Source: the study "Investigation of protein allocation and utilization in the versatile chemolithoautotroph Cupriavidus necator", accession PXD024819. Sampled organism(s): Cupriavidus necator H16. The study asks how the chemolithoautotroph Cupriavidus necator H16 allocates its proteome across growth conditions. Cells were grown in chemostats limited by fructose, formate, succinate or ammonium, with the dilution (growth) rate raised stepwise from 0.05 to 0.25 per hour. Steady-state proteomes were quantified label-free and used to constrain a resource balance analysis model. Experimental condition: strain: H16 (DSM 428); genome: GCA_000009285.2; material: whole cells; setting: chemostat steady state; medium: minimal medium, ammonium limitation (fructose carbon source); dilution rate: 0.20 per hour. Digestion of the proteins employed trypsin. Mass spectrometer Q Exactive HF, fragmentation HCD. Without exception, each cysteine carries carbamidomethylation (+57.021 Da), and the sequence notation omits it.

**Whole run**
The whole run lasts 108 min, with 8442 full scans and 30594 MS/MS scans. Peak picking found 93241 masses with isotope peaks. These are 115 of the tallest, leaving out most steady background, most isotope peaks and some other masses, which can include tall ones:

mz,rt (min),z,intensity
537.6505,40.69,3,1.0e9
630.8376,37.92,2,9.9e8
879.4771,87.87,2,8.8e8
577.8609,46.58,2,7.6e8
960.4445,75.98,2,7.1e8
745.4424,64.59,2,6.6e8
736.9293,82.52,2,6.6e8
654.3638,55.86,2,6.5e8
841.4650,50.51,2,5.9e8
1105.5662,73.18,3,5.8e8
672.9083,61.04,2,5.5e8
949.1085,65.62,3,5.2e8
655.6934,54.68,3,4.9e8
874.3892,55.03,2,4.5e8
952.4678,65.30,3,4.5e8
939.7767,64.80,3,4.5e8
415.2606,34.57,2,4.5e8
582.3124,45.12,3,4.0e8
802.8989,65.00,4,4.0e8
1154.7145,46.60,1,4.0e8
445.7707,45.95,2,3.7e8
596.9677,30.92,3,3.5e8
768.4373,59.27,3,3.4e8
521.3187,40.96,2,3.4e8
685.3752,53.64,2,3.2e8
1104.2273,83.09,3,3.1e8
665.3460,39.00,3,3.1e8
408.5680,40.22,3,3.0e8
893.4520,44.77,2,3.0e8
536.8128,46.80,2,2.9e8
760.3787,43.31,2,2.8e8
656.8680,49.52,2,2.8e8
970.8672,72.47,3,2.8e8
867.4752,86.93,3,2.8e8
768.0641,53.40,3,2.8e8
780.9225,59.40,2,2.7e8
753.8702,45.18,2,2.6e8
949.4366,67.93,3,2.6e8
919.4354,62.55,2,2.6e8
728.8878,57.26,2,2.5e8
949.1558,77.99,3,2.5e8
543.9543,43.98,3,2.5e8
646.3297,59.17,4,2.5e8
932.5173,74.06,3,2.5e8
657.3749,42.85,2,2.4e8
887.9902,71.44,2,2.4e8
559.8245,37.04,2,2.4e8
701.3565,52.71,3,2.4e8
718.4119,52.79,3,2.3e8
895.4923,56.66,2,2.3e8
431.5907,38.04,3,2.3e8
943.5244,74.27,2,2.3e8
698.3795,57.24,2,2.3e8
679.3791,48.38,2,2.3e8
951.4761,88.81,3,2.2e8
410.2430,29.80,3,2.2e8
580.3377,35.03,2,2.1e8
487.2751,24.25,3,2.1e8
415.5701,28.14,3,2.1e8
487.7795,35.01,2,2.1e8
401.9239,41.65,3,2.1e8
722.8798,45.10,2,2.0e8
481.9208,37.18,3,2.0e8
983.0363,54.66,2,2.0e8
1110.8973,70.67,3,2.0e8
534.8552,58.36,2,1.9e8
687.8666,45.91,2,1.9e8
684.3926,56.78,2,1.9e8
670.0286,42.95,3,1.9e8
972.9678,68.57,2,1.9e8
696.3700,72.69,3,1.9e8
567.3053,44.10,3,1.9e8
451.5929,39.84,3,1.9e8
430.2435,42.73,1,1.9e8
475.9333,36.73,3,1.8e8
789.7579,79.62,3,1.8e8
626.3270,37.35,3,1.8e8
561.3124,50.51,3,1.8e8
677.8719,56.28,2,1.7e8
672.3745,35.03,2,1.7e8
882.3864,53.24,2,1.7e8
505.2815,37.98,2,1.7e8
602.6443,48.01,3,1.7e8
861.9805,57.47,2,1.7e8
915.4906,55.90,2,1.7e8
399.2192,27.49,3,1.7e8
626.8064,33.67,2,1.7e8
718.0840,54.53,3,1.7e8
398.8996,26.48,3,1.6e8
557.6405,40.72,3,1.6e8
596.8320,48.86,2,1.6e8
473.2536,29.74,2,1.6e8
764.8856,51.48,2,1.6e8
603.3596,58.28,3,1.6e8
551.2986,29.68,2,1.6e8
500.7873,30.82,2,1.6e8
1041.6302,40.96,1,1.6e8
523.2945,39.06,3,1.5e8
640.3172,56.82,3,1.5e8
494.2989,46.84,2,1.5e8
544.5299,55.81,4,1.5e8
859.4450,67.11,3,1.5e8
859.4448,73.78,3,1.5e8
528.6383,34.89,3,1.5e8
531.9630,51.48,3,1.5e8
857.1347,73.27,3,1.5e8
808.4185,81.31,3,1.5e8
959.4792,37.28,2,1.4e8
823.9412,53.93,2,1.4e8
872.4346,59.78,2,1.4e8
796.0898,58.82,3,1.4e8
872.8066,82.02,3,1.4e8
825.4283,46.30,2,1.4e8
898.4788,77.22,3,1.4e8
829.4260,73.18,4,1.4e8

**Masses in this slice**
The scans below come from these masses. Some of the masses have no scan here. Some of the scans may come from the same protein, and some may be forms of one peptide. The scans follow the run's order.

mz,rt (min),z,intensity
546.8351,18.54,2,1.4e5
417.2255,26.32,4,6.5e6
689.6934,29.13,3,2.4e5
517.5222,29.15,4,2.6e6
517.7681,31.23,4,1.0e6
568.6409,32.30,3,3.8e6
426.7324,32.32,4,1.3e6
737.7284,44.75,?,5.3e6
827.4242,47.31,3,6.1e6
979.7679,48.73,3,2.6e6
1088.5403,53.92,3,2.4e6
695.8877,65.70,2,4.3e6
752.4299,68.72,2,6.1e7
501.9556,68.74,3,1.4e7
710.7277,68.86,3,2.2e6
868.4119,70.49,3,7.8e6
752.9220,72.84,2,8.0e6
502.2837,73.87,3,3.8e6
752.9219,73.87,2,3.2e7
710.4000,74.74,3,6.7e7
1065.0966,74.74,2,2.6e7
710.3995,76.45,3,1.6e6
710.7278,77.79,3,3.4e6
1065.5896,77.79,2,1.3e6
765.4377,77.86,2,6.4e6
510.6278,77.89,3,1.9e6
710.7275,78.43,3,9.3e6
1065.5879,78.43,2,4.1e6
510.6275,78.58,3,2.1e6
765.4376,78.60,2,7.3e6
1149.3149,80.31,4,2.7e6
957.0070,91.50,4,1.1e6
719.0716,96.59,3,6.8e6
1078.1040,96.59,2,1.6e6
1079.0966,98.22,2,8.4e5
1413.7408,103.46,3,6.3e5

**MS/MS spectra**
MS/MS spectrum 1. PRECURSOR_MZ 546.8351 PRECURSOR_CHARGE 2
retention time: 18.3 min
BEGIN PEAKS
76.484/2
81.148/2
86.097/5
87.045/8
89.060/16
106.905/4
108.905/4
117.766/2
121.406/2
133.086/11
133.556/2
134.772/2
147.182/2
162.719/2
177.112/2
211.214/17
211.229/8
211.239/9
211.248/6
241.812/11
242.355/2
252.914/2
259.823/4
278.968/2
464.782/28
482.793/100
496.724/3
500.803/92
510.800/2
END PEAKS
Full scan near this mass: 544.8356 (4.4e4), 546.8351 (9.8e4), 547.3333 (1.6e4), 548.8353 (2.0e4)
Ions assigned: none made
Proposed sequence: unidentified

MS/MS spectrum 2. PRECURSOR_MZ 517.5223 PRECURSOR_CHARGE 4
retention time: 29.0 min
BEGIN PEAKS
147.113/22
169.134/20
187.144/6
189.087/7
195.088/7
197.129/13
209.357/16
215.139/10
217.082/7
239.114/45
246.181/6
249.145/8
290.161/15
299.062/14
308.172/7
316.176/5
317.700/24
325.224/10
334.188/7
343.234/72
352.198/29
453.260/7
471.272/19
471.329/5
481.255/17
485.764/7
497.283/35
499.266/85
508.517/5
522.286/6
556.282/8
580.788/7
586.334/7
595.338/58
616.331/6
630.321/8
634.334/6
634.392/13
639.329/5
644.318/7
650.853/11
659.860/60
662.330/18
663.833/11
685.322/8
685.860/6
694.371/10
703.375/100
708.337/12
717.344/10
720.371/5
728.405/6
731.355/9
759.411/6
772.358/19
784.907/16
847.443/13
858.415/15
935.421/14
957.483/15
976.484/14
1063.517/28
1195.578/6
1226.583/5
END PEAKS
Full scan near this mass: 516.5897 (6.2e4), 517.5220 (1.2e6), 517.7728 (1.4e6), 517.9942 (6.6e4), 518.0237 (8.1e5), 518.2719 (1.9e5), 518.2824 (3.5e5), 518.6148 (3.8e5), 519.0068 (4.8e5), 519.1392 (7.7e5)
Ions assigned:
147.113: y1
246.181: y2
343.234: y3
471.329: y4
634.392: y5
317.700: y5^2
595.338: y10^2
659.860: y11^2
703.375: y12^2
784.907: y13^2
239.114: b2
352.198: b3
499.266: b4
662.330: b5
935.421: b8
717.344: b12^2
325.224: y3-H2O
586.334: y10-H2O^2
650.853: y11-H2O^2
694.371: y12-H2O^2
334.188: b3-H2O
481.255: b4-H2O
644.318: b5-H2O
731.355: b6-H2O
708.337: b12-H2O^2
471.272: a4
634.334: a5
169.134: internal PV-CO
187.144: internal TL-CO
189.087: internal SE-CO
197.129: internal PV
215.139: internal TL
217.082: internal SE
Proposed sequence: HTLFYSEGNRLDYKPVK
Chance of being right: 99%
Next best: -
From: Succinate dehydrogenase flavoprotein subunit (sdhA, Q0K8F9)

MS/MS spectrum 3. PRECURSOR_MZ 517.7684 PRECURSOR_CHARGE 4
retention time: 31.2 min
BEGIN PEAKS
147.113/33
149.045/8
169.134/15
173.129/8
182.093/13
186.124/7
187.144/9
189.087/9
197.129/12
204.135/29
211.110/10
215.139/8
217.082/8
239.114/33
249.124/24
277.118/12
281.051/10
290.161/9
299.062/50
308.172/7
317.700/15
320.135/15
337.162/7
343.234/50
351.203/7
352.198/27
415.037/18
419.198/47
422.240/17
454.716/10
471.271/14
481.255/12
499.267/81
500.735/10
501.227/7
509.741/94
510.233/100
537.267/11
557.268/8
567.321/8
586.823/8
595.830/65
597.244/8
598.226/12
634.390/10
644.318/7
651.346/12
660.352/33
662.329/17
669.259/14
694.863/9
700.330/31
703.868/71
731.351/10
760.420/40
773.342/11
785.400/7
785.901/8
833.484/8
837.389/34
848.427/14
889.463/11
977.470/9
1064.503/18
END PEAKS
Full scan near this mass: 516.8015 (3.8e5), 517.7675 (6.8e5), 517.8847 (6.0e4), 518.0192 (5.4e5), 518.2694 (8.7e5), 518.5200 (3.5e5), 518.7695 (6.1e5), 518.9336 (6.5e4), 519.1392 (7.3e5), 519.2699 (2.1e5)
Compared with scan 2, this peptide measures about 0.98 Da heavier. The peaks in common include scan 2's b2, b3, b4, b5, y1, y3, y5 and y5^2. Shifted by that mass, divided by the ion's charge: that scan's y10^2 to 595.830, y11^2 to 660.352, y12^2 to 703.868, y13^2 to 785.400.
Ions assigned:
147.113: y1
343.234: y3
634.390: y5
317.700: y5^2
567.321: y9^2
595.830: y10^2
660.352: y11^2
703.868: y12^2
785.400: y13^2
239.114: b2
352.198: b3
499.267: b4
662.329: b5
586.823: y10-H2O^2
651.346: y11-H2O^2
694.863: y12-H2O^2
481.255: b4-H2O
644.318: b5-H2O
731.351: b6-H2O
471.271: a4
785.901: y13^2 isotope
Proposed sequence: HTLFYSEGN[+0.9840]RLDYKPVK
Chance of being right: 95%
Next best: -
From: Succinate dehydrogenase flavoprotein subunit (sdhA, Q0K8F9)

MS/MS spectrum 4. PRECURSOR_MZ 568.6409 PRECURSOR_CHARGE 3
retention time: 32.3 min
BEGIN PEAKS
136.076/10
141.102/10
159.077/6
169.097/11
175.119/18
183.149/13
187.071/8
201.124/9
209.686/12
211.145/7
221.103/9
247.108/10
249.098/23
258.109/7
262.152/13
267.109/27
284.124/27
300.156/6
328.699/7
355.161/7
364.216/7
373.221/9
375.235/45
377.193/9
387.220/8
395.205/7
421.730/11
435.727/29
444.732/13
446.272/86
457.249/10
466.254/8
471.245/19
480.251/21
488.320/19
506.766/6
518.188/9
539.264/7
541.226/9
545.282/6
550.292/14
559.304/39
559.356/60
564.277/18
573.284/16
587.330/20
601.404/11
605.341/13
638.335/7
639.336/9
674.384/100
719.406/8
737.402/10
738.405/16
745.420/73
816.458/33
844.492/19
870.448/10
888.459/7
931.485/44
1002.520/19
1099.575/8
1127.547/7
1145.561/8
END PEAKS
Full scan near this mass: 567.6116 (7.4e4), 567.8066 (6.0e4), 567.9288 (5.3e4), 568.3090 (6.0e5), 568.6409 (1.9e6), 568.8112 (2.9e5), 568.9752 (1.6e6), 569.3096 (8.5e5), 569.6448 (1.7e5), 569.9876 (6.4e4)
Ions assigned:
175.119: y1
262.152: y2
375.235: y3
446.272: y4
559.356: y5
674.384: y6
745.420: y7
816.458: y8
931.485: y9
1002.520: y10
1099.575: y11
550.292: y11^2
719.406: y14^2
267.109: b2
395.205: b3
605.341: b5
387.220: b7^2
888.459: b8
444.732: b8^2
480.251: b9^2
1145.561: b11
573.284: b11^2
249.098: b2-H2O
377.193: b3-H2O
587.330: b5-H2O
870.448: b8-H2O
435.727: b8-H2O^2
471.245: b9-H2O^2
506.766: b10-H2O^2
1127.547: b11-H2O
564.277: b11-H2O^2
141.102: internal PA-CO
159.077: internal AD-CO
169.097: internal PA
183.149: internal PL-CO
187.071: internal AD
201.124: internal LS
211.145: internal PL
258.109: internal ADA
284.124: internal PAD
300.156: internal ADL
355.161: internal PADA
541.226: internal PADAAD
Proposed sequence: EHKPLPADAADLALSR
Chance of being right: 99%
Next best: -
From: Succinate dehydrogenase flavoprotein subunit (sdhA, Q0K8F9)

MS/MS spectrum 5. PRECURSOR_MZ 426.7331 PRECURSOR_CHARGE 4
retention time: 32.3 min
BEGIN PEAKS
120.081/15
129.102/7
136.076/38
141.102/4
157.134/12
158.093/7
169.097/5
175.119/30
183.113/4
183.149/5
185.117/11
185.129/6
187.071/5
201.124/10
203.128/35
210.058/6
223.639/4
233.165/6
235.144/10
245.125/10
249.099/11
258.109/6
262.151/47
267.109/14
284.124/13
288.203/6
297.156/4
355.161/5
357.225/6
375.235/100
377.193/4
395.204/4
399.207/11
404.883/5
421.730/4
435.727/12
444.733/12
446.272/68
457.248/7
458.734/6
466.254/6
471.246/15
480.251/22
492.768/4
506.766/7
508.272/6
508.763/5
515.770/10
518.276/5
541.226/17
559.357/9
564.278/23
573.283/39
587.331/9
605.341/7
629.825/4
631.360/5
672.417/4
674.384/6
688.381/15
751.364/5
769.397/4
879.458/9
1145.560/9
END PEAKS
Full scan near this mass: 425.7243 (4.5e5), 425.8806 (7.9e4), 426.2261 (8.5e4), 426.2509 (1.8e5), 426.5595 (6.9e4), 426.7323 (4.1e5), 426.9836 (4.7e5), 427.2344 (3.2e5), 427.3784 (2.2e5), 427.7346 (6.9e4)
The same neutral mass as scan 4, at another charge and at about the same time. The peaks in common include that scan's b11, b11^2, y1, y2, y3, y4, y5 and y6.
Ions assigned:
175.119: y1
262.151: y2
375.235: y3
446.272: y4
223.639: y4^2
559.357: y5
674.384: y6
267.109: b2
395.204: b3
605.341: b5
444.733: b8^2
480.251: b9^2
515.770: b10^2
1145.560: b11
573.283: b11^2
629.825: b12^2
158.093: y1-NH3
245.125: y2-NH3
357.225: y3-H2O
249.099: b2-H2O
377.193: b3-H2O
587.331: b5-H2O
435.727: b8-H2O^2
471.246: b9-H2O^2
506.766: b10-H2O^2
564.278: b11-H2O^2
141.102: internal PA-CO
157.134: internal LA-CO
169.097: internal PA
183.113: internal LS-H2O
185.129: internal LA
187.071: internal AD
201.124: internal LS
258.109: internal ADA
284.124: internal PAD
355.161: internal PADA
541.226: internal PADAAD
Proposed sequence: EHKPLPADAADLALSR
Chance of being right: 99%
Next best: -
From: Succinate dehydrogenase flavoprotein subunit (sdhA, Q0K8F9)

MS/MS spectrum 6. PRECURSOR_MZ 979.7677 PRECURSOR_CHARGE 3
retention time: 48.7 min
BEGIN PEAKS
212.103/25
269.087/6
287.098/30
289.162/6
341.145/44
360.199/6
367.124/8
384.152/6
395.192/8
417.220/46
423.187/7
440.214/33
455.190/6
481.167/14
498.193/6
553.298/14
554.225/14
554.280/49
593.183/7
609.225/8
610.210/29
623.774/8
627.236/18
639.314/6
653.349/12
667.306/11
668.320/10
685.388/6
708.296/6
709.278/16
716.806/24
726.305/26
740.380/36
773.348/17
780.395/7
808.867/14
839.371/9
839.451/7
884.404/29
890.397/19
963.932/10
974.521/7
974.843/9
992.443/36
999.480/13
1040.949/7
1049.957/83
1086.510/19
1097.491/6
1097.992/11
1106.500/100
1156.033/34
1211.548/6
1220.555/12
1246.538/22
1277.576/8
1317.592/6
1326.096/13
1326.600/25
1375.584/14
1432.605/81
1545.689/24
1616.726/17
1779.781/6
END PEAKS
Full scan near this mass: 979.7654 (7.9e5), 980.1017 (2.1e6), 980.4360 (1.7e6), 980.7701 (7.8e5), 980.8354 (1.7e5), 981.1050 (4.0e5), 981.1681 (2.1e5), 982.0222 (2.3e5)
Ions assigned:
289.162: y2
360.199: y3
417.220: y4
554.280: y5
653.349: y6
740.380: y7
839.451: y8
999.480: y9
1086.510: y10
1246.538: y11
623.774: y11^2
1375.584: y12
1432.605: y13
716.806: y13^2
1545.689: y14
773.348: y14^2
1616.726: y15
808.867: y15^2
1779.781: y16
890.397: y16^2
963.932: y17^2
992.443: y18^2
1049.957: y19^2
1106.500: y20^2
1156.033: y21^2
1220.555: y22^2
1277.576: y23^2
1326.096: y24^2
884.404: y24^3
287.098: b3
384.152: b4
498.193: b5
627.236: b6
726.305: b7
1040.949: y19-H2O^2
1097.491: y20-H2O^2
1097.992: y20-NH3^2
1211.548: y22-H2O^2
1317.592: y24-NH3^2
269.087: b3-H2O
367.124: b4-NH3
481.167: b5-NH3
609.225: b6-H2O
610.210: b6-NH3
708.296: b7-H2O
709.278: b7-NH3
212.103: internal NP
341.145: internal PNE
440.214: internal PNEV
455.190: internal NPNE
553.298: internal PNEVL
668.320: internal PNEVLN[+0.9840]
1326.600: y24^2 isotope
Proposed sequence: N[+0.9840]GNPNEVLN[+0.9840]GFYAIGECSCVSVHGANR
Chance of being right: 90%
Next best: NGN[+0.9840]PNEVLN[+0.9840]GFYAIGECSCVSVHGANR (5%)
From: Succinate dehydrogenase flavoprotein subunit (sdhA, Q0K8F9)

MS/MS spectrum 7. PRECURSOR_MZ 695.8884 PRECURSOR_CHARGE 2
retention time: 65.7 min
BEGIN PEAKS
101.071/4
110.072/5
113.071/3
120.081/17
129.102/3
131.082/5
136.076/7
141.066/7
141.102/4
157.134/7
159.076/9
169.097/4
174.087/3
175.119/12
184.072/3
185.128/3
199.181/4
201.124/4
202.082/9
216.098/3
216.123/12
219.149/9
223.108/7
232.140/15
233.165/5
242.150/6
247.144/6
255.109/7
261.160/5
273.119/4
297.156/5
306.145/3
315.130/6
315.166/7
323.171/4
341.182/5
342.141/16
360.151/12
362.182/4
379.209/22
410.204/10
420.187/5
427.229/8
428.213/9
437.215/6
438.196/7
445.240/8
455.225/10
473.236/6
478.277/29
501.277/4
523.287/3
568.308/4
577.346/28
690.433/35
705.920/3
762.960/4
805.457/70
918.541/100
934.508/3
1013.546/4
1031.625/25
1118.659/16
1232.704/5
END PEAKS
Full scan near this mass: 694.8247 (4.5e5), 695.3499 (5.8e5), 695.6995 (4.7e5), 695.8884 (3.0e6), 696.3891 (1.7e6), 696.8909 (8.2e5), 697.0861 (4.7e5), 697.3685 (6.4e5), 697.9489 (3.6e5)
Ions assigned:
175.119: y1
232.140: y2
379.209: y3
478.277: y4
577.346: y5
690.433: y6
805.457: y7
918.541: y8
1031.625: y9
1118.659: y10
1232.704: y11
159.076: b2
273.119: b3
360.151: b4
473.236: b5
362.182: y3-NH3
141.066: b2-H2O
255.109: b3-H2O
342.141: b4-H2O
455.225: b5-H2O
568.308: b6-H2O
131.082: a2
445.240: a5
174.087: internal NS-CO
184.072: internal NS-H2O
201.124: internal SL
202.082: internal NS
216.098: internal TN
219.149: internal VF-CO
247.144: internal VF
297.156: internal NSL-H2O
315.166: internal NSL
120.081: immonium F
Proposed sequence: GTNSLLDLVVFGR
Chance of being right: 99%
Next best: -
From: Succinate dehydrogenase flavoprotein subunit (sdhA, Q0K8F9)

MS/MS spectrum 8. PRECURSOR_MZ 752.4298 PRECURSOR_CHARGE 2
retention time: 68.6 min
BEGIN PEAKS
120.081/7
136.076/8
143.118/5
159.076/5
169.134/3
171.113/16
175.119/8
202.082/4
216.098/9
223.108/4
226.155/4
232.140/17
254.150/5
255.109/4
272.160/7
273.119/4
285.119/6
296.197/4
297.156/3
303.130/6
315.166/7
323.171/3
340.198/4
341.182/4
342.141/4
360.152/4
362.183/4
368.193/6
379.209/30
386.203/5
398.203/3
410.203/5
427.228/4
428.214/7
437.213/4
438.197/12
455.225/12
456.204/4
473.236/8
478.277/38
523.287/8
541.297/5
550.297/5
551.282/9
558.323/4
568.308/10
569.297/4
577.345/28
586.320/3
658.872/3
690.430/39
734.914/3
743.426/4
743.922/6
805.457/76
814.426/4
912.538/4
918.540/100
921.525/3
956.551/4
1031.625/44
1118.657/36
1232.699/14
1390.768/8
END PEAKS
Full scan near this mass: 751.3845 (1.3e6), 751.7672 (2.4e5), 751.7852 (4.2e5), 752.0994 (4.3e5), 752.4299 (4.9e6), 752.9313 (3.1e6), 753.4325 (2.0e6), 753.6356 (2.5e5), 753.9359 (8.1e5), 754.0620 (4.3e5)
Compared with scan 7, the neutral mass is about 113.08 Da heavier. Shared peaks include scan 7's y4, y5, y6, y7, y8, y9, y10 and y11. Shifted by that mass: that scan's b2 to 272.160 (b3 here), b3 to 386.203 (b4 here), b4 to 473.236 (b5 here), b5 to 586.320 (b6 here).
Ions assigned:
175.119: y1
232.140: y2
379.209: y3
478.277: y4
577.345: y5
690.430: y6
805.457: y7
918.540: y8
1031.625: y9
1118.657: y10
1232.699: y11
1390.768: y13
171.113: b2
272.160: b3
386.203: b4
473.236: b5
586.320: b6
814.426: b8
362.183: y3-NH3
254.150: b3-H2O
368.193: b4-H2O
455.225: b5-H2O
456.204: b5-NH3
568.308: b6-H2O
569.297: b6-NH3
143.118: a2
558.323: a6
743.426: precursor-H2O^2
743.922: precursor-NH3^2
159.076: internal GT
202.082: internal NS
216.098: internal TN
255.109: internal GTN-H2O
273.119: internal GTN
285.119: internal TNS-H2O
297.156: internal NSL-H2O
303.130: internal TNS
315.166: internal NSL
360.152: internal GTNS
120.081: immonium F
Proposed sequence: LGTNSLLDLVVFGR
Chance of being right: 99%
Next best: -
From: Succinate dehydrogenase flavoprotein subunit (sdhA, Q0K8F9)

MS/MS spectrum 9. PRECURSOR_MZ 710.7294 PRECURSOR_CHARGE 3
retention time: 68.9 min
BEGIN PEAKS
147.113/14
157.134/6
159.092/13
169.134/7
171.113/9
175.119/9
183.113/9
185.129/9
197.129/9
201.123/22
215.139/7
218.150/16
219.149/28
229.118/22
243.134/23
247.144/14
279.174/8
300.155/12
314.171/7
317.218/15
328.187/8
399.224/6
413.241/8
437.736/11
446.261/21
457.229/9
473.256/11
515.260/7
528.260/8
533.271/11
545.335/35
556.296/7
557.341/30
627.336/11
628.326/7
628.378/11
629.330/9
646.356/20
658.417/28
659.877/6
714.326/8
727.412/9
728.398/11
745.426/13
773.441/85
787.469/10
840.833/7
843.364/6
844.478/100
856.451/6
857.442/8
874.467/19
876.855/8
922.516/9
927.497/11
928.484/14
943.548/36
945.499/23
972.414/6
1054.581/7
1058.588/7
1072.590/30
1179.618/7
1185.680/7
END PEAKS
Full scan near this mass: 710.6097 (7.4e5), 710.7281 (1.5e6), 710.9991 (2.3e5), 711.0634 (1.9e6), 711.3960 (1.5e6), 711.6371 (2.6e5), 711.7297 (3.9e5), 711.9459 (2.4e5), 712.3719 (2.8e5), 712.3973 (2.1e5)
Ions assigned:
147.113: y1
218.150: y2
317.218: y3
446.261: y4
545.335: y5
658.417: y6
773.441: y7
844.478: y8
943.548: y9
1072.590: y10
1185.680: y11
247.144: b2
533.271: b5
646.356: b6
745.426: b7
874.467: b8
945.499: b9
1058.588: b10
201.123: y2-NH3
1054.581: y10-H2O
515.260: b5-H2O
629.330: b6-NH3
727.412: b7-H2O
728.398: b7-NH3
856.451: b8-H2O
857.442: b8-NH3
927.497: b9-H2O
928.484: b9-NH3
219.149: a2
157.134: internal AL-CO
171.113: internal VA
185.129: internal AL
215.139: internal LE-CO
229.118: internal VE
243.134: internal LE
300.155: internal VEA
314.171: internal EAL
328.187: internal N[+0.9840]LV
399.224: internal VAN[+0.9840]L
413.241: internal ALVE
457.229: internal N[+0.9840]LVE
Proposed sequence: VFNTALVEALEVAN[+0.9840]LVEVAK
Chance of being right: 99%
Next best: -
From: Succinate dehydrogenase flavoprotein subunit (sdhA, Q0K8F9)

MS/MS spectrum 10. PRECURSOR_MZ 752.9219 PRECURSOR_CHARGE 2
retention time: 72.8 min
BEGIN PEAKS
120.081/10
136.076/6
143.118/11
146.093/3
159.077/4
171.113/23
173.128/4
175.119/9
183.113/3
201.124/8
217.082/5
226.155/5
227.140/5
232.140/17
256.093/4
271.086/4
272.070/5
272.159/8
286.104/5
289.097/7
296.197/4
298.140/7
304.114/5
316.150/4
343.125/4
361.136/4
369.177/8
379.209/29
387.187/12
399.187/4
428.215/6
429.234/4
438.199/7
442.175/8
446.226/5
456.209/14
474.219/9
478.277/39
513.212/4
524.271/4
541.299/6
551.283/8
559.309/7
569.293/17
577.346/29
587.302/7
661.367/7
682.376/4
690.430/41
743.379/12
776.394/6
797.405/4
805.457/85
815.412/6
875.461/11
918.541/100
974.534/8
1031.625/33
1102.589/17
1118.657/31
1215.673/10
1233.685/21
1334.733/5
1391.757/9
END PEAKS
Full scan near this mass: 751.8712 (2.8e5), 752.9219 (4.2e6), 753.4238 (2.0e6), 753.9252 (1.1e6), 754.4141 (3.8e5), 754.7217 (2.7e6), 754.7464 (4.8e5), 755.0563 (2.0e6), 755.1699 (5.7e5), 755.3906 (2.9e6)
Compared with scan 8, this peptide measures about 0.98 Da heavier. Shared peaks include scan 8's y3, y4, y5, y6, y7, y8, y9 and y10. Moved by the same mass: that scan's b4 to 387.187, b5 to 474.219, b6 to 587.302, b8 to 815.412, y11 to 1233.685.
Ions assigned:
175.119: y1
232.140: y2
379.209: y3
478.277: y4
577.346: y5
690.430: y6
805.457: y7
918.541: y8
1031.625: y9
1118.657: y10
1233.685: y11
1334.733: y12
1391.757: y13
171.113: b2
272.159: b3
387.187: b4
474.219: b5
587.302: b6
815.412: b8
1215.673: y11-H2O
369.177: b4-H2O
456.209: b5-H2O
569.293: b6-H2O
682.376: b7-H2O
797.405: b8-H2O
143.118: a2
446.226: a5
559.309: a6
159.077: internal GT
173.128: internal SL-CO
183.113: internal SL-H2O
201.124: internal SL
217.082: internal TN[+0.9840]
286.104: internal TN[+0.9840]S-H2O
298.140: internal N[+0.9840]SL-H2O
304.114: internal TN[+0.9840]S
316.150: internal N[+0.9840]SL
361.136: internal GTN[+0.9840]S
429.234: internal N[+0.9840]SLL
120.081: immonium F
Proposed sequence: LGTN[+0.9840]SLLDLVVFGR
Chance of being right: 99%
Next best: -
From: Succinate dehydrogenase flavoprotein subunit (sdhA, Q0K8F9)

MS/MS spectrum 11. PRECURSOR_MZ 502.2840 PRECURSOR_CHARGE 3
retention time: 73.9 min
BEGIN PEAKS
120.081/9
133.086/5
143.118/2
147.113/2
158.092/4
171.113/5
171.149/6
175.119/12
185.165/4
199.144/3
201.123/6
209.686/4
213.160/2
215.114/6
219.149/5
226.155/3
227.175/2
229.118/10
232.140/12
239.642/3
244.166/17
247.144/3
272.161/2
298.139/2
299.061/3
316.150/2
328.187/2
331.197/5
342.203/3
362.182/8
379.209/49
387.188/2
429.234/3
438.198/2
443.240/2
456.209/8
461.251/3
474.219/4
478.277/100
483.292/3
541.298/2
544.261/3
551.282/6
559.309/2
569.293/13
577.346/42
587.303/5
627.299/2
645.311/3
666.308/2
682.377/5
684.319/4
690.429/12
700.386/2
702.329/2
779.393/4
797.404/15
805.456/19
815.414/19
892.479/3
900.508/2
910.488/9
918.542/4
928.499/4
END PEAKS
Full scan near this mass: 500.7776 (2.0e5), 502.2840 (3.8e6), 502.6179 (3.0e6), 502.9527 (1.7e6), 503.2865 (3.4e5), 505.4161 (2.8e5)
The same neutral mass as scan 10, in a different charge state. Recurring here: scan 10's y1, y2, y3, y4, y5, y6, y7 and y8.
Ions assigned:
175.119: y1
232.140: y2
379.209: y3
478.277: y4
239.642: y4^2
577.346: y5
690.429: y6
805.456: y7
918.542: y8
171.113: b2
272.161: b3
387.188: b4
474.219: b5
587.303: b6
700.386: b7
815.414: b8
928.499: b9
158.092: y1-NH3
215.114: y2-NH3
362.182: y3-NH3
461.251: y4-NH3
456.209: b5-H2O
569.293: b6-H2O
682.377: b7-H2O
797.404: b8-H2O
910.488: b9-H2O
143.118: a2
244.166: a3
559.309: a6
900.508: a9
171.149: internal VV-CO
185.165: internal LV-CO
199.144: internal VV
201.123: internal SL
213.160: internal LV
219.149: internal VF-CO
227.175: internal LL
229.118: internal LD
247.144: internal VF
298.139: internal N[+0.9840]SL-H2O
316.150: internal N[+0.9840]SL
328.187: internal DLV
342.203: internal LLD
429.234: internal N[+0.9840]SLL
120.081: immonium F
Proposed sequence: LGTN[+0.9840]SLLDLVVFGR
Chance of being right: 99%
Next best: -
From: Succinate dehydrogenase flavoprotein subunit (sdhA, Q0K8F9)

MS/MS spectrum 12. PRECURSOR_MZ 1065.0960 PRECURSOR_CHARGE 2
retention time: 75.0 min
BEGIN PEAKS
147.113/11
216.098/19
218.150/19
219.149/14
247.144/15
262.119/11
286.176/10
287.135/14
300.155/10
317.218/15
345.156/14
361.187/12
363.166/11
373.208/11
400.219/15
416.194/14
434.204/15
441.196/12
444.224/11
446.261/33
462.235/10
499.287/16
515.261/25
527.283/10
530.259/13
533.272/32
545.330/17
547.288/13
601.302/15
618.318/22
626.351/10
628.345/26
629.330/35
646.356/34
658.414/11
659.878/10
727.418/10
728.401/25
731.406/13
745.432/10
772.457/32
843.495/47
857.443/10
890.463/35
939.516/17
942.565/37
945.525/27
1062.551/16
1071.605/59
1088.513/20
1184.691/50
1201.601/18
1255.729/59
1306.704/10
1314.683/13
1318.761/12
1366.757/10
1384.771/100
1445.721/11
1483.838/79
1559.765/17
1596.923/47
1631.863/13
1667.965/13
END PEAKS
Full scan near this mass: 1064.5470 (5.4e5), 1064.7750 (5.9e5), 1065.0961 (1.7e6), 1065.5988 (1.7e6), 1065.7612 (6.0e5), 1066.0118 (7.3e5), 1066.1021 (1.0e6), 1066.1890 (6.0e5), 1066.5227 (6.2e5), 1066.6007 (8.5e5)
Against scan 9, the neutral mass is about 0.99 Da lighter. Recurring here: scan 9's b6, b7, y1, y2, y3, y4, y5 and y6. Shifted by that mass: scan 9's y7 to 772.457, y8 to 843.495, y9 to 942.565, y10 to 1071.605, y11 to 1184.691.
Ions assigned:
147.113: y1
218.150: y2
317.218: y3
446.261: y4
545.330: y5
658.414: y6
772.457: y7
843.495: y8
942.565: y9
1071.605: y10
1184.691: y11
1255.729: y12
1384.771: y13
1483.838: y14
1596.923: y15
1667.965: y16
247.144: b2
361.187: b3
462.235: b4
533.272: b5
646.356: b6
745.432: b7
1366.757: y13-H2O
444.224: b4-H2O
515.261: b5-H2O
628.345: b6-H2O
629.330: b6-NH3
727.418: b7-H2O
728.401: b7-NH3
857.443: b8-NH3
219.149: a2
216.098: internal NT
262.119: internal FN
286.176: internal TAL
287.135: internal NTA
300.155: internal VEA
345.156: internal FNT-H2O
363.166: internal FNT
400.219: internal NTAL
434.204: internal FNTA
Proposed sequence: VFNTALVEALEVANLVEVAK
Chance of being right: 99%
Next best: -
From: Succinate dehydrogenase flavoprotein subunit (sdhA, Q0K8F9)

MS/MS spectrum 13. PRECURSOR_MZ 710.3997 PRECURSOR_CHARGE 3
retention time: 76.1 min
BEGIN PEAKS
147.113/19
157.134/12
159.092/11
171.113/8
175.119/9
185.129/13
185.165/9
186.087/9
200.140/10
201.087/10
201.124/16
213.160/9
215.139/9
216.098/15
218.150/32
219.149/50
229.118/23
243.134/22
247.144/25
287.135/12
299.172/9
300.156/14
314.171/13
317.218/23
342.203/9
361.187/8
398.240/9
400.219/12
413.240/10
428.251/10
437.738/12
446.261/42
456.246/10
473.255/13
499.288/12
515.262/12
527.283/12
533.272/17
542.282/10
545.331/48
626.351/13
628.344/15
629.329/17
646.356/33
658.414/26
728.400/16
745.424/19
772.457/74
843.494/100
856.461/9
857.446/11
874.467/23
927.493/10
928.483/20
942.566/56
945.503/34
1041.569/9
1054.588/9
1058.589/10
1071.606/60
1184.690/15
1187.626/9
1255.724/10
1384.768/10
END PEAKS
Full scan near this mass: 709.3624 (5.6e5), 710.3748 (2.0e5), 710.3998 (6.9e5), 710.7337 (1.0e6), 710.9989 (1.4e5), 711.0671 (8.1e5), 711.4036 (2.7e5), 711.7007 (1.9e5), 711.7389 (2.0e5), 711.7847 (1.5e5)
Same neutral mass as scan 12, in a different charge state. Recurring here: that scan's y6, y7, y8, y9, y10, y11, y12 and y13.
Ions assigned:
147.113: y1
218.150: y2
317.218: y3
446.261: y4
545.331: y5
658.414: y6
772.457: y7
843.494: y8
942.566: y9
1071.606: y10
1184.690: y11
1255.724: y12
1384.768: y13
247.144: b2
361.187: b3
533.272: b5
646.356: b6
745.424: b7
874.467: b8
945.503: b9
1058.589: b10
1187.626: b11
200.140: y2-H2O
201.124: y2-NH3
428.251: y4-H2O
1054.588: y10-NH3
515.262: b5-H2O
628.344: b6-H2O
629.329: b6-NH3
728.400: b7-NH3
856.461: b8-H2O
857.446: b8-NH3
927.493: b9-H2O
928.483: b9-NH3
1041.569: b10-NH3
219.149: a2
157.134: internal AL-CO
171.113: internal VA
185.129: internal AL
185.165: internal LV-CO
186.087: internal AN
201.087: internal EA
213.160: internal LV
215.139: internal LE-CO
216.098: internal NT
229.118: internal VE
243.134: internal LE
287.135: internal NTA
299.172: internal ANL
300.156: internal VEA
314.171: internal EAL
342.203: internal LVE
398.240: internal VANL
400.219: internal NTAL
413.240: internal ALVE
456.246: internal NLVE
Proposed sequence: VFNTALVEALEVANLVEVAK
Chance of being right: 99%
Next best: -
From: Succinate dehydrogenase flavoprotein subunit (sdhA, Q0K8F9)

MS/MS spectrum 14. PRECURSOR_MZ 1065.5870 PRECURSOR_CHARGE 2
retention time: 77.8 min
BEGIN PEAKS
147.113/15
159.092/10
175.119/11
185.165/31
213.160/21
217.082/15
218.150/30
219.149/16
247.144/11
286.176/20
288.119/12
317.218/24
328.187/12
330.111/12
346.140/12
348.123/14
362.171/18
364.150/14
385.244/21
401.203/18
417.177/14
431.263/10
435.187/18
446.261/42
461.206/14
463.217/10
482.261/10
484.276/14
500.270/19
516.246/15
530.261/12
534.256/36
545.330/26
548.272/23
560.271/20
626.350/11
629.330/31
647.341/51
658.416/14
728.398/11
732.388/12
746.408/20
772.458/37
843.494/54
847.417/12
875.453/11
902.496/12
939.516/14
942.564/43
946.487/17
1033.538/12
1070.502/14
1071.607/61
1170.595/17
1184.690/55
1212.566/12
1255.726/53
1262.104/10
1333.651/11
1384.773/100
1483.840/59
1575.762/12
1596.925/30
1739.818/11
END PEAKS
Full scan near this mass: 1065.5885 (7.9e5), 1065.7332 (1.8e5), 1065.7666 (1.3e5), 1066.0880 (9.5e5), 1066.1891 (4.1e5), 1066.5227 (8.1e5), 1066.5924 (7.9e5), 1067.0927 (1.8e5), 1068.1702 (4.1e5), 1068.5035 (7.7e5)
Same neutral mass as scan 9, at another charge, but 9 min later. A modification may sit on another residue here, which would move the fragments between the two sites. Shared peaks include that scan's b2, y1, y2, y3, y4, y5 and y6.
Ions assigned:
147.113: y1
218.150: y2
317.218: y3
446.261: y4
545.330: y5
658.416: y6
772.458: y7
843.494: y8
942.564: y9
1071.607: y10
1184.690: y11
1255.726: y12
1384.773: y13
1483.840: y14
1596.925: y15
247.144: b2
362.171: b3
463.217: b4
534.256: b5
647.341: b6
746.408: b7
875.453: b8
946.487: b9
516.246: b5-H2O
629.330: b6-H2O
728.398: b7-H2O
1170.595: b11-H2O
219.149: a2
185.165: internal LV-CO
213.160: internal LV
217.082: internal N[+0.9840]T
286.176: internal TAL
288.119: internal N[+0.9840]TA
328.187: internal VEV
346.140: internal FN[+0.9840]T-H2O
364.150: internal FN[+0.9840]T
385.244: internal TALV
401.203: internal N[+0.9840]TAL
435.187: internal FN[+0.9840]TA
Proposed sequence: VFN[+0.9840]TALVEALEVANLVEVAK
Chance of being right: 99%
Next best: -
From: Succinate dehydrogenase flavoprotein subunit (sdhA, Q0K8F9)

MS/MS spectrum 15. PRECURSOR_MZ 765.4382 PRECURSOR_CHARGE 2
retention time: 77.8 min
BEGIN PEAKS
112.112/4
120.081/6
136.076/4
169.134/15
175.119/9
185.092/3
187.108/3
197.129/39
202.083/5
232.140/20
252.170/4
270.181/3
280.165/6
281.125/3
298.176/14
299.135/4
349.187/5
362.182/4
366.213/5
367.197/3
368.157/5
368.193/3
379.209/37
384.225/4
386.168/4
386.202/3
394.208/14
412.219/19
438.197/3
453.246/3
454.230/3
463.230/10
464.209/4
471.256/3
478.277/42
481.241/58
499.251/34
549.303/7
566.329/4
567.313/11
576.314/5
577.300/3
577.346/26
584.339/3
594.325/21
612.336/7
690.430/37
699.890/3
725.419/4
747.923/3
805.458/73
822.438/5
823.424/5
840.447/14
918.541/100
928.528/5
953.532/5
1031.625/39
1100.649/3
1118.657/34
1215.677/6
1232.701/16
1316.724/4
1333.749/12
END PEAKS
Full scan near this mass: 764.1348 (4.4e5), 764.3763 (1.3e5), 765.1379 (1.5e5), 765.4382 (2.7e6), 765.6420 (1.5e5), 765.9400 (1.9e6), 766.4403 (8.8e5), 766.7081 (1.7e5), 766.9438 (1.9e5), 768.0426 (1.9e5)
Compared with scan 8, this peptide measures about 26.02 Da heavier. Shared peaks include scan 8's y4, y5, y6, y7, y8, y9, y10 and y11. Shifted by that mass: that scan's b2 to 197.129, b3 to 298.176, b4 to 412.219, b5 to 499.251, b6 to 612.336.
Ions assigned:
175.119: y1
232.140: y2
379.209: y3
478.277: y4
577.346: y5
690.430: y6
805.458: y7
918.541: y8
1031.625: y9
1118.657: y10
1232.701: y11
1333.749: y12
197.129: b2
298.176: b3
412.219: b4
499.251: b5
612.336: b6
725.419: b7
840.447: b8
953.532: b9
362.182: y3-NH3
1100.649: y10-H2O
1215.677: y11-NH3
1316.724: y12-NH3
280.165: b3-H2O
394.208: b4-H2O
481.241: b5-H2O
594.325: b6-H2O
822.438: b8-H2O
823.424: b8-NH3
112.112: a1
169.134: a2
270.181: a3
384.225: a4
471.256: a5
584.339: a6
202.083: internal NS
120.081: immonium F
Proposed sequence: [+26.0157]-LGTNSLLDLVVFGR
Chance of being right: 85%
Next best: -
From: Succinate dehydrogenase flavoprotein subunit (sdhA, Q0K8F9)

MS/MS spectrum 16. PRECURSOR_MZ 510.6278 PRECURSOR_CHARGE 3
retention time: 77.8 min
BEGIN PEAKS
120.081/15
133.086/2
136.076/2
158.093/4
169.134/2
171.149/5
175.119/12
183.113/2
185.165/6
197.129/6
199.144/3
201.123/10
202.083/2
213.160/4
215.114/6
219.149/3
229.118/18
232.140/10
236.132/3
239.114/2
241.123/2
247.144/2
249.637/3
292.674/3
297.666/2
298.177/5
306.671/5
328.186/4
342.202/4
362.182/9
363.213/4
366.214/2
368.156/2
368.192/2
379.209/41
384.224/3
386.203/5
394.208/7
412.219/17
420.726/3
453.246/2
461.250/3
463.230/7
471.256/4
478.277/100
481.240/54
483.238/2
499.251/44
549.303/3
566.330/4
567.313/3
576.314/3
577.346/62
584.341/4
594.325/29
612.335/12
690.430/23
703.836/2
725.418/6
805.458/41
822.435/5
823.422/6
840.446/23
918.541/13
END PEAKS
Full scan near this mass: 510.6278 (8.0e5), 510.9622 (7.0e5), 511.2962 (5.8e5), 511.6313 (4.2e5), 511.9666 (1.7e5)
Same neutral mass as scan 15, in a different charge state and at about the same time. Recurring here: scan 15's y1, y2, y3, y4, y5, y6, y7 and y8.
Ions assigned:
175.119: y1
232.140: y2
379.209: y3
478.277: y4
577.346: y5
690.430: y6
805.458: y7
918.541: y8
197.129: b2
298.177: b3
412.219: b4
499.251: b5
612.335: b6
725.418: b7
840.446: b8
158.093: y1-NH3
215.114: y2-NH3
362.182: y3-NH3
461.250: y4-NH3
394.208: b4-H2O
481.240: b5-H2O
594.325: b6-H2O
822.435: b8-H2O
823.422: b8-NH3
169.134: a2
384.224: a4
471.256: a5
584.341: a6
171.149: internal VV-CO
183.113: internal SL-H2O
185.165: internal LV-CO
199.144: internal VV
201.123: internal SL
202.083: internal NS
213.160: internal LV
219.149: internal VF-CO
229.118: internal LD
247.144: internal VF
328.186: internal DLV
342.202: internal LLD
120.081: immonium F
Proposed sequence: [+26.0157]-LGTNSLLDLVVFGR
Chance of being right: 90%
Next best: -
From: Succinate dehydrogenase flavoprotein subunit (sdhA, Q0K8F9)

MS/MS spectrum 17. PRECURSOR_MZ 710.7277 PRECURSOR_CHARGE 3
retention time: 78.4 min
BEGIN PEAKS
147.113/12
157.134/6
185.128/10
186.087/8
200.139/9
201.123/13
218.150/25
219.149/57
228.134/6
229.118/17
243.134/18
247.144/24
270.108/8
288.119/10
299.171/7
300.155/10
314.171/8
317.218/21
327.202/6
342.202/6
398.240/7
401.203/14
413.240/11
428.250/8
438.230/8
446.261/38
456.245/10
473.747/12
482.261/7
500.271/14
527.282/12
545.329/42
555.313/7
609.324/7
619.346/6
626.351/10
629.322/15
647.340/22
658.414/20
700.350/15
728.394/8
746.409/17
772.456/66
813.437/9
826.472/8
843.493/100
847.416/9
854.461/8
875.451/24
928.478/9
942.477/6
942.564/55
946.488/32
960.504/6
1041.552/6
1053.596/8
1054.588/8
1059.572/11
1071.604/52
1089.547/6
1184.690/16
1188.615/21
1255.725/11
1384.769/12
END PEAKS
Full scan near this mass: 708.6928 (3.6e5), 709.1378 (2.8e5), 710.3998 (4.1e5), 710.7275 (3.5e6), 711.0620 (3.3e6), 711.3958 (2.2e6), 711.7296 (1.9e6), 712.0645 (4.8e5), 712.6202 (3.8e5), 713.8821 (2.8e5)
Same neutral mass as scan 14, in a different charge state. Recurring here: that scan's y6, y7, y8, y9, y10, y11, y12 and y13.
Ions assigned:
147.113: y1
218.150: y2
317.218: y3
446.261: y4
545.329: y5
658.414: y6
772.456: y7
843.493: y8
942.564: y9
1071.604: y10
1184.690: y11
1255.725: y12
1384.769: y13
247.144: b2
647.340: b6
746.409: b7
875.451: b8
946.488: b9
1059.572: b10
1188.615: b11
200.139: y2-H2O
201.123: y2-NH3
428.250: y4-H2O
826.472: y8-NH3
1053.596: y10-H2O
1054.588: y10-NH3
728.394: b7-H2O
928.478: b9-H2O
1041.552: b10-H2O
219.149: a2
619.346: a6
157.134: internal AL-CO
185.128: internal AL
186.087: internal AN
228.134: internal NL
229.118: internal VE
243.134: internal LE
270.108: internal N[+0.9840]TA-H2O
288.119: internal N[+0.9840]TA
299.171: internal ANL
300.155: internal VEA
314.171: internal EAL
327.202: internal NLV
342.202: internal LVE
398.240: internal VANL
401.203: internal N[+0.9840]TAL
413.240: internal ALVE
456.245: internal NLVE
Proposed sequence: VFN[+0.9840]TALVEALEVANLVEVAK
Chance of being right: 95%
Next best: -
From: Succinate dehydrogenase flavoprotein subunit (sdhA, Q0K8F9)

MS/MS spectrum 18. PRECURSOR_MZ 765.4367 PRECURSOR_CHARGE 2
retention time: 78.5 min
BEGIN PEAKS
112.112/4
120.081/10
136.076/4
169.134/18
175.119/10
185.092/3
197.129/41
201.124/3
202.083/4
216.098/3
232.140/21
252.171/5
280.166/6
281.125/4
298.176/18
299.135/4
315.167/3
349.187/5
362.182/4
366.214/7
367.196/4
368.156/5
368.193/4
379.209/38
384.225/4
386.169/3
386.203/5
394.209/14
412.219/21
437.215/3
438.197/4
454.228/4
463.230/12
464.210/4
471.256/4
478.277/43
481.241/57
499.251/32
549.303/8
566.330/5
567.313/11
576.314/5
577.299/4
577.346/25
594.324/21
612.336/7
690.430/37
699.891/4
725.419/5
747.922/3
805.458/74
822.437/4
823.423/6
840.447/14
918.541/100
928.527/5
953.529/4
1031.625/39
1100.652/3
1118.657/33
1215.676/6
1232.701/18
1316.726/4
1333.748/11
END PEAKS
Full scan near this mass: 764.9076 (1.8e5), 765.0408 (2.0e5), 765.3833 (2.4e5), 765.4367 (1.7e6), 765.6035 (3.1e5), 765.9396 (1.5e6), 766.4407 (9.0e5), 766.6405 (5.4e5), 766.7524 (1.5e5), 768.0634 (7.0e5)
The same neutral mass as scan 16, at another charge. Shared peaks include that scan's y1, y2, y3, y4, y5, y6, y7 and y8.
Ions assigned:
175.119: y1
232.140: y2
379.209: y3
478.277: y4
577.346: y5
690.430: y6
805.458: y7
918.541: y8
1031.625: y9
1118.657: y10
1232.701: y11
1333.748: y12
197.129: b2
298.176: b3
412.219: b4
499.251: b5
612.336: b6
725.419: b7
840.447: b8
953.529: b9
362.182: y3-NH3
1100.652: y10-H2O
1215.676: y11-NH3
1316.726: y12-NH3
280.166: b3-H2O
394.209: b4-H2O
481.241: b5-H2O
594.324: b6-H2O
822.437: b8-H2O
823.423: b8-NH3
112.112: a1
169.134: a2
384.225: a4
471.256: a5
201.124: internal SL
202.083: internal NS
216.098: internal TN
315.167: internal NSL
120.081: immonium F
Proposed sequence: [+26.0157]-LGTNSLLDLVVFGR
Chance of being right: 85%
Next best: -
From: Succinate dehydrogenase flavoprotein subunit (sdhA, Q0K8F9)

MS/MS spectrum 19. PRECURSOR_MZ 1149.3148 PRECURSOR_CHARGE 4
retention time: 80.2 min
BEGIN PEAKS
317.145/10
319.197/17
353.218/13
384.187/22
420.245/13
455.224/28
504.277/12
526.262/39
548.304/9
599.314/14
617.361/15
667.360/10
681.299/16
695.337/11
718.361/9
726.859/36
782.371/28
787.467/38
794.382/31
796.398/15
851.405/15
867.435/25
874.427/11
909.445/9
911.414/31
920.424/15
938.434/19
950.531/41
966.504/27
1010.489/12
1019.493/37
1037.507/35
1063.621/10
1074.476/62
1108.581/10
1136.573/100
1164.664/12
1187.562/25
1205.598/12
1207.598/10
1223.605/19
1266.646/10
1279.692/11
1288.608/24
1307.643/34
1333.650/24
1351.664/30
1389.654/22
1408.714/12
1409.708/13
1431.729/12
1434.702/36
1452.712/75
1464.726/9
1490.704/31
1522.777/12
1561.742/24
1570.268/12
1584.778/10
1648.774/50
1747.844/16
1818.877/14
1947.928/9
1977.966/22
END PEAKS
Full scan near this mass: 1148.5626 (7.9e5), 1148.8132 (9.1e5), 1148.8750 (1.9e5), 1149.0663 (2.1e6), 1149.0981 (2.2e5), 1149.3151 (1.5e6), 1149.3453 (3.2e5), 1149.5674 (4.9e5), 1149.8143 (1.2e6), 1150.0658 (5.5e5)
Ions assigned: none made
Proposed sequence: no confident match

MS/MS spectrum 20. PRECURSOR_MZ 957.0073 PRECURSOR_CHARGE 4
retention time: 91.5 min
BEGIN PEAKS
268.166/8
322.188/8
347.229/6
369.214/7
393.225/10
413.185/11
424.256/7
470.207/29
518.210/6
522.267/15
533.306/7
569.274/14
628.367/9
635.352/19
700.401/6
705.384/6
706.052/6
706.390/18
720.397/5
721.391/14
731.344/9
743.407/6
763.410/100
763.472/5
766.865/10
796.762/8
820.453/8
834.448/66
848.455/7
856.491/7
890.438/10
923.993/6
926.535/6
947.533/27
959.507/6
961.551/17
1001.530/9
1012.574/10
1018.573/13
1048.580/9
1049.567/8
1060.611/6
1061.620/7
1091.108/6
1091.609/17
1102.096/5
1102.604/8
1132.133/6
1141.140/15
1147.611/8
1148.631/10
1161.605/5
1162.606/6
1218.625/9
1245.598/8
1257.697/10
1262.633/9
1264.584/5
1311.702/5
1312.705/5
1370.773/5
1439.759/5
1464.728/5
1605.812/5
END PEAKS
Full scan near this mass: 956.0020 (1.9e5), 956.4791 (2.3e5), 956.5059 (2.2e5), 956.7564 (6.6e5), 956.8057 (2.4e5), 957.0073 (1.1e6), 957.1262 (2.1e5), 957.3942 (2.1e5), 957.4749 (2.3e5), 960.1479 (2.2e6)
Ions assigned: none made
Proposed sequence: unassigned

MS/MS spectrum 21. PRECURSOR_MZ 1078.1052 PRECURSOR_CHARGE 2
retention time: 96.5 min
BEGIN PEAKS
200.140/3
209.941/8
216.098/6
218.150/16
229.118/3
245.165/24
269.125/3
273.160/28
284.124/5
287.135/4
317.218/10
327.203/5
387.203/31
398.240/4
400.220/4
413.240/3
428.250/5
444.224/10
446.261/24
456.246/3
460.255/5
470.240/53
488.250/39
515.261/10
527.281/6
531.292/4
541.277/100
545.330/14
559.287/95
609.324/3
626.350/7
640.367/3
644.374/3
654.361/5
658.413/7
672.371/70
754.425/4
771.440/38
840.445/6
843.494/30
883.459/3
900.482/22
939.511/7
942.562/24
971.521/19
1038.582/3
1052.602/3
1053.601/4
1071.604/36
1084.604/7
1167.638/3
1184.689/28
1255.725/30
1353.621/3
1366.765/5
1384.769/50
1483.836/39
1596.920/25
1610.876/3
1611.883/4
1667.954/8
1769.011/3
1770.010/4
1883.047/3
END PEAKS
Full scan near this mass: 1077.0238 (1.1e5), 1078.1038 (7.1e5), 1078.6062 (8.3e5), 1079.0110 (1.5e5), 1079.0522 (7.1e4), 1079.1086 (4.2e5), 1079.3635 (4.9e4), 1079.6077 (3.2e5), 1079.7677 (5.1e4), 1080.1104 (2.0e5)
Compared with scan 12, this peptide measures about 26.02 Da heavier. The peaks in common include scan 12's y9, y10, y11, y12, y13, y14, y15 and y16. Moved by the same mass: scan 12's b2 to 273.160, b3 to 387.203, b4 to 488.250, b5 to 559.287, b6 to 672.371.
Ions assigned:
218.150: y2
317.218: y3
446.261: y4
545.330: y5
658.413: y6
843.494: y8
942.562: y9
1071.604: y10
1184.689: y11
1255.725: y12
1384.769: y13
1483.836: y14
1596.920: y15
1667.954: y16
1769.011: y17
1883.047: y18
273.160: b2
387.203: b3
488.250: b4
559.287: b5
672.371: b6
771.440: b7
900.482: b8
971.521: b9
1084.604: b10
1610.876: b15
200.140: y2-H2O
428.250: y4-H2O
1053.601: y10-H2O
1366.765: y13-H2O
470.240: b4-H2O
541.277: b5-H2O
654.361: b6-H2O
883.459: b8-NH3
245.165: a2
460.255: a4
531.292: a5
644.374: a6
216.098: internal NT
229.118: internal VE
269.125: internal NTA-H2O
287.135: internal NTA
327.203: internal NLV
398.240: internal VANL
400.220: internal NTAL
413.240: internal ALVE
456.246: internal NLVE
1611.883: b15 isotope
1770.010: y17 isotope
Proposed sequence: [+26.0157]-VFNTALVEALEVANLVEVAK
Chance of being right: 90%
Next best: -
From: Succinate dehydrogenase flavoprotein subunit (sdhA, Q0K8F9)

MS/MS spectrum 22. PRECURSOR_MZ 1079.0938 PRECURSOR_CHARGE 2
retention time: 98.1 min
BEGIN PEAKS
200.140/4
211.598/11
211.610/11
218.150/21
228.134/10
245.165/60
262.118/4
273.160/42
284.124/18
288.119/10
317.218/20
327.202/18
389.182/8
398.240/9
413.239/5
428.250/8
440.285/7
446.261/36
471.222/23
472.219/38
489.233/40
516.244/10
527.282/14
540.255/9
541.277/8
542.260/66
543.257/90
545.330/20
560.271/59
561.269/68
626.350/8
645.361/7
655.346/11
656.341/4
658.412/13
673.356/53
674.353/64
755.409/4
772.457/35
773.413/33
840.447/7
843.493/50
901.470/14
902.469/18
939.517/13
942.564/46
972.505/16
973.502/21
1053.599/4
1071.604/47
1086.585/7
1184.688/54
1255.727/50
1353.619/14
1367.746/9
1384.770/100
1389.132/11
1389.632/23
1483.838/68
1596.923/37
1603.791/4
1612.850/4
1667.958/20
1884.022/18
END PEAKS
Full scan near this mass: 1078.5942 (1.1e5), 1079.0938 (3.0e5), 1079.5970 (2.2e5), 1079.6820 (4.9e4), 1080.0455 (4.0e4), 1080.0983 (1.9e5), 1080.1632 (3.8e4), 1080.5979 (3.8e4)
Ions assigned:
218.150: y2
317.218: y3
446.261: y4
545.330: y5
658.412: y6
772.457: y7
843.493: y8
942.564: y9
1071.604: y10
1184.688: y11
1255.727: y12
1384.770: y13
1483.838: y14
1596.923: y15
1667.958: y16
389.182: b3
561.269: b5
674.353: b6
773.413: b7
902.469: b8
973.502: b9
1086.585: b10
1612.850: b15
200.140: y2-H2O
428.250: y4-H2O
1053.599: y10-H2O
472.219: b4-H2O
543.257: b5-H2O
656.341: b6-H2O
755.409: b7-H2O
228.134: internal NL
262.118: internal FN
327.202: internal NLV
398.240: internal VANL
413.239: internal ALVE
Proposed sequence: [+27.9949]-VFNTALVEALEVANLVEVAK
Chance of being right: 40%
Next best: VFNT[+27.9949]ALVEALEVANLVEVAK (5%)
From: Succinate dehydrogenase flavoprotein subunit (sdhA, Q0K8F9), if the peptide is right

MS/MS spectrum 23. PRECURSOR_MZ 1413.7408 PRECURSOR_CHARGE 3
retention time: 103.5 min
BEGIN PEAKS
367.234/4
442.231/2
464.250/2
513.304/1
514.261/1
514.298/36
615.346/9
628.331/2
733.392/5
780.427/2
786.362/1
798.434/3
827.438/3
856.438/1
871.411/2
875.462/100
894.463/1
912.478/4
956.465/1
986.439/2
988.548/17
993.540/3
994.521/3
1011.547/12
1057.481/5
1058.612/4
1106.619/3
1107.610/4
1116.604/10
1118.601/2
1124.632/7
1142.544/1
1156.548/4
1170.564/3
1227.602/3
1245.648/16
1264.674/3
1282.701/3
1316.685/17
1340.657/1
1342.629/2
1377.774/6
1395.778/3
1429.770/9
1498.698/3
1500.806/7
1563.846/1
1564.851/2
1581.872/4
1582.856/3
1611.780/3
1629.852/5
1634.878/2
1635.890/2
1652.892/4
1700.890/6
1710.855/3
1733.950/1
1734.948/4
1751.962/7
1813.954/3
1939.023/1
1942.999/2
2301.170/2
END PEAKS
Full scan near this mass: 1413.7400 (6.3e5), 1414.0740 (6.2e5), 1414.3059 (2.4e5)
Ions assigned: none made
Proposed sequence: unknown

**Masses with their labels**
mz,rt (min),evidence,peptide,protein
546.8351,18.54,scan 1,unknown,-
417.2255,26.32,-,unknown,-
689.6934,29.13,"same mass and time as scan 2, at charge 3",HTLFYSEGNRLDYKPVK,sdhA
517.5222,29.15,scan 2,HTLFYSEGNRLDYKPVK,sdhA
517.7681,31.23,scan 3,HTLFYSEGN[+0.9840]RLDYKPVK,sdhA
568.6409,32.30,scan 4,EHKPLPADAADLALSR,sdhA
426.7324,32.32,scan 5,EHKPLPADAADLALSR,sdhA
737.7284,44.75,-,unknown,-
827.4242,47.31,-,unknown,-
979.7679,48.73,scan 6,N[+0.9840]GNPNEVLN[+0.9840]GFYAIGECSCVSVHGANR (site uncertain),sdhA
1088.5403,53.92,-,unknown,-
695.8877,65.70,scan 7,GTNSLLDLVVFGR,sdhA
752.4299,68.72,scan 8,LGTNSLLDLVVFGR,sdhA
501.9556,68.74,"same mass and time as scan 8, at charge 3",LGTNSLLDLVVFGR,sdhA
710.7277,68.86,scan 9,VFNTALVEALEVAN[+0.9840]LVEVAK,sdhA
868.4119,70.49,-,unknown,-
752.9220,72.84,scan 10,LGTN[+0.9840]SLLDLVVFGR,sdhA
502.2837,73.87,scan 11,LGTN[+0.9840]SLLDLVVFGR,sdhA
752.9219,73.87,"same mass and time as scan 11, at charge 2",LGTN[+0.9840]SLLDLVVFGR,sdhA
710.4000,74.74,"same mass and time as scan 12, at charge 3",VFNTALVEALEVANLVEVAK,sdhA
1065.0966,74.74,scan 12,VFNTALVEALEVANLVEVAK,sdhA
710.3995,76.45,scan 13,VFNTALVEALEVANLVEVAK,sdhA
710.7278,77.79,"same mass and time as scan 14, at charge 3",VFN[+0.9840]TALVEALEVANLVEVAK,sdhA
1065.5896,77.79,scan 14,VFN[+0.9840]TALVEALEVANLVEVAK,sdhA
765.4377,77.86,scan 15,[+26.0157]-LGTNSLLDLVVFGR,sdhA
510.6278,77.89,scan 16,[+26.0157]-LGTNSLLDLVVFGR,sdhA
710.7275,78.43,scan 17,VFN[+0.9840]TALVEALEVANLVEVAK,sdhA
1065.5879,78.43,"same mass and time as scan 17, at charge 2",VFN[+0.9840]TALVEALEVANLVEVAK,sdhA
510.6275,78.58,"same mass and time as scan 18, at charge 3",[+26.0157]-LGTNSLLDLVVFGR,sdhA
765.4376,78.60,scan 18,[+26.0157]-LGTNSLLDLVVFGR,sdhA
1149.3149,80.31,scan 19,unknown,-
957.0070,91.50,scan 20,unknown,-
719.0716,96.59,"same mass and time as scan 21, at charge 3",[+26.0157]-VFNTALVEALEVANLVEVAK,sdhA
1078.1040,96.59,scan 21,[+26.0157]-VFNTALVEALEVANLVEVAK,sdhA
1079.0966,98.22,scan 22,[+27.9949]-VFNTALVEALEVANLVEVAK (only a guess),"sdhA, if the peptide is right"
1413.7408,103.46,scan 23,unknown,-

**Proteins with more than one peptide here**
- Scans 2, 3, 4, 5, 6, 7, 8, 9, 10, 11, 12, 13, 14, 15, 16, 17, 18 and 21: 6 peptides of Succinate dehydrogenase flavoprotein subunit (sdhA, Q0K8F9). These scans cover residues 377-417, 432-447, 509-528 and 560-576 of its 592 residues. Scan 22 may belong here too.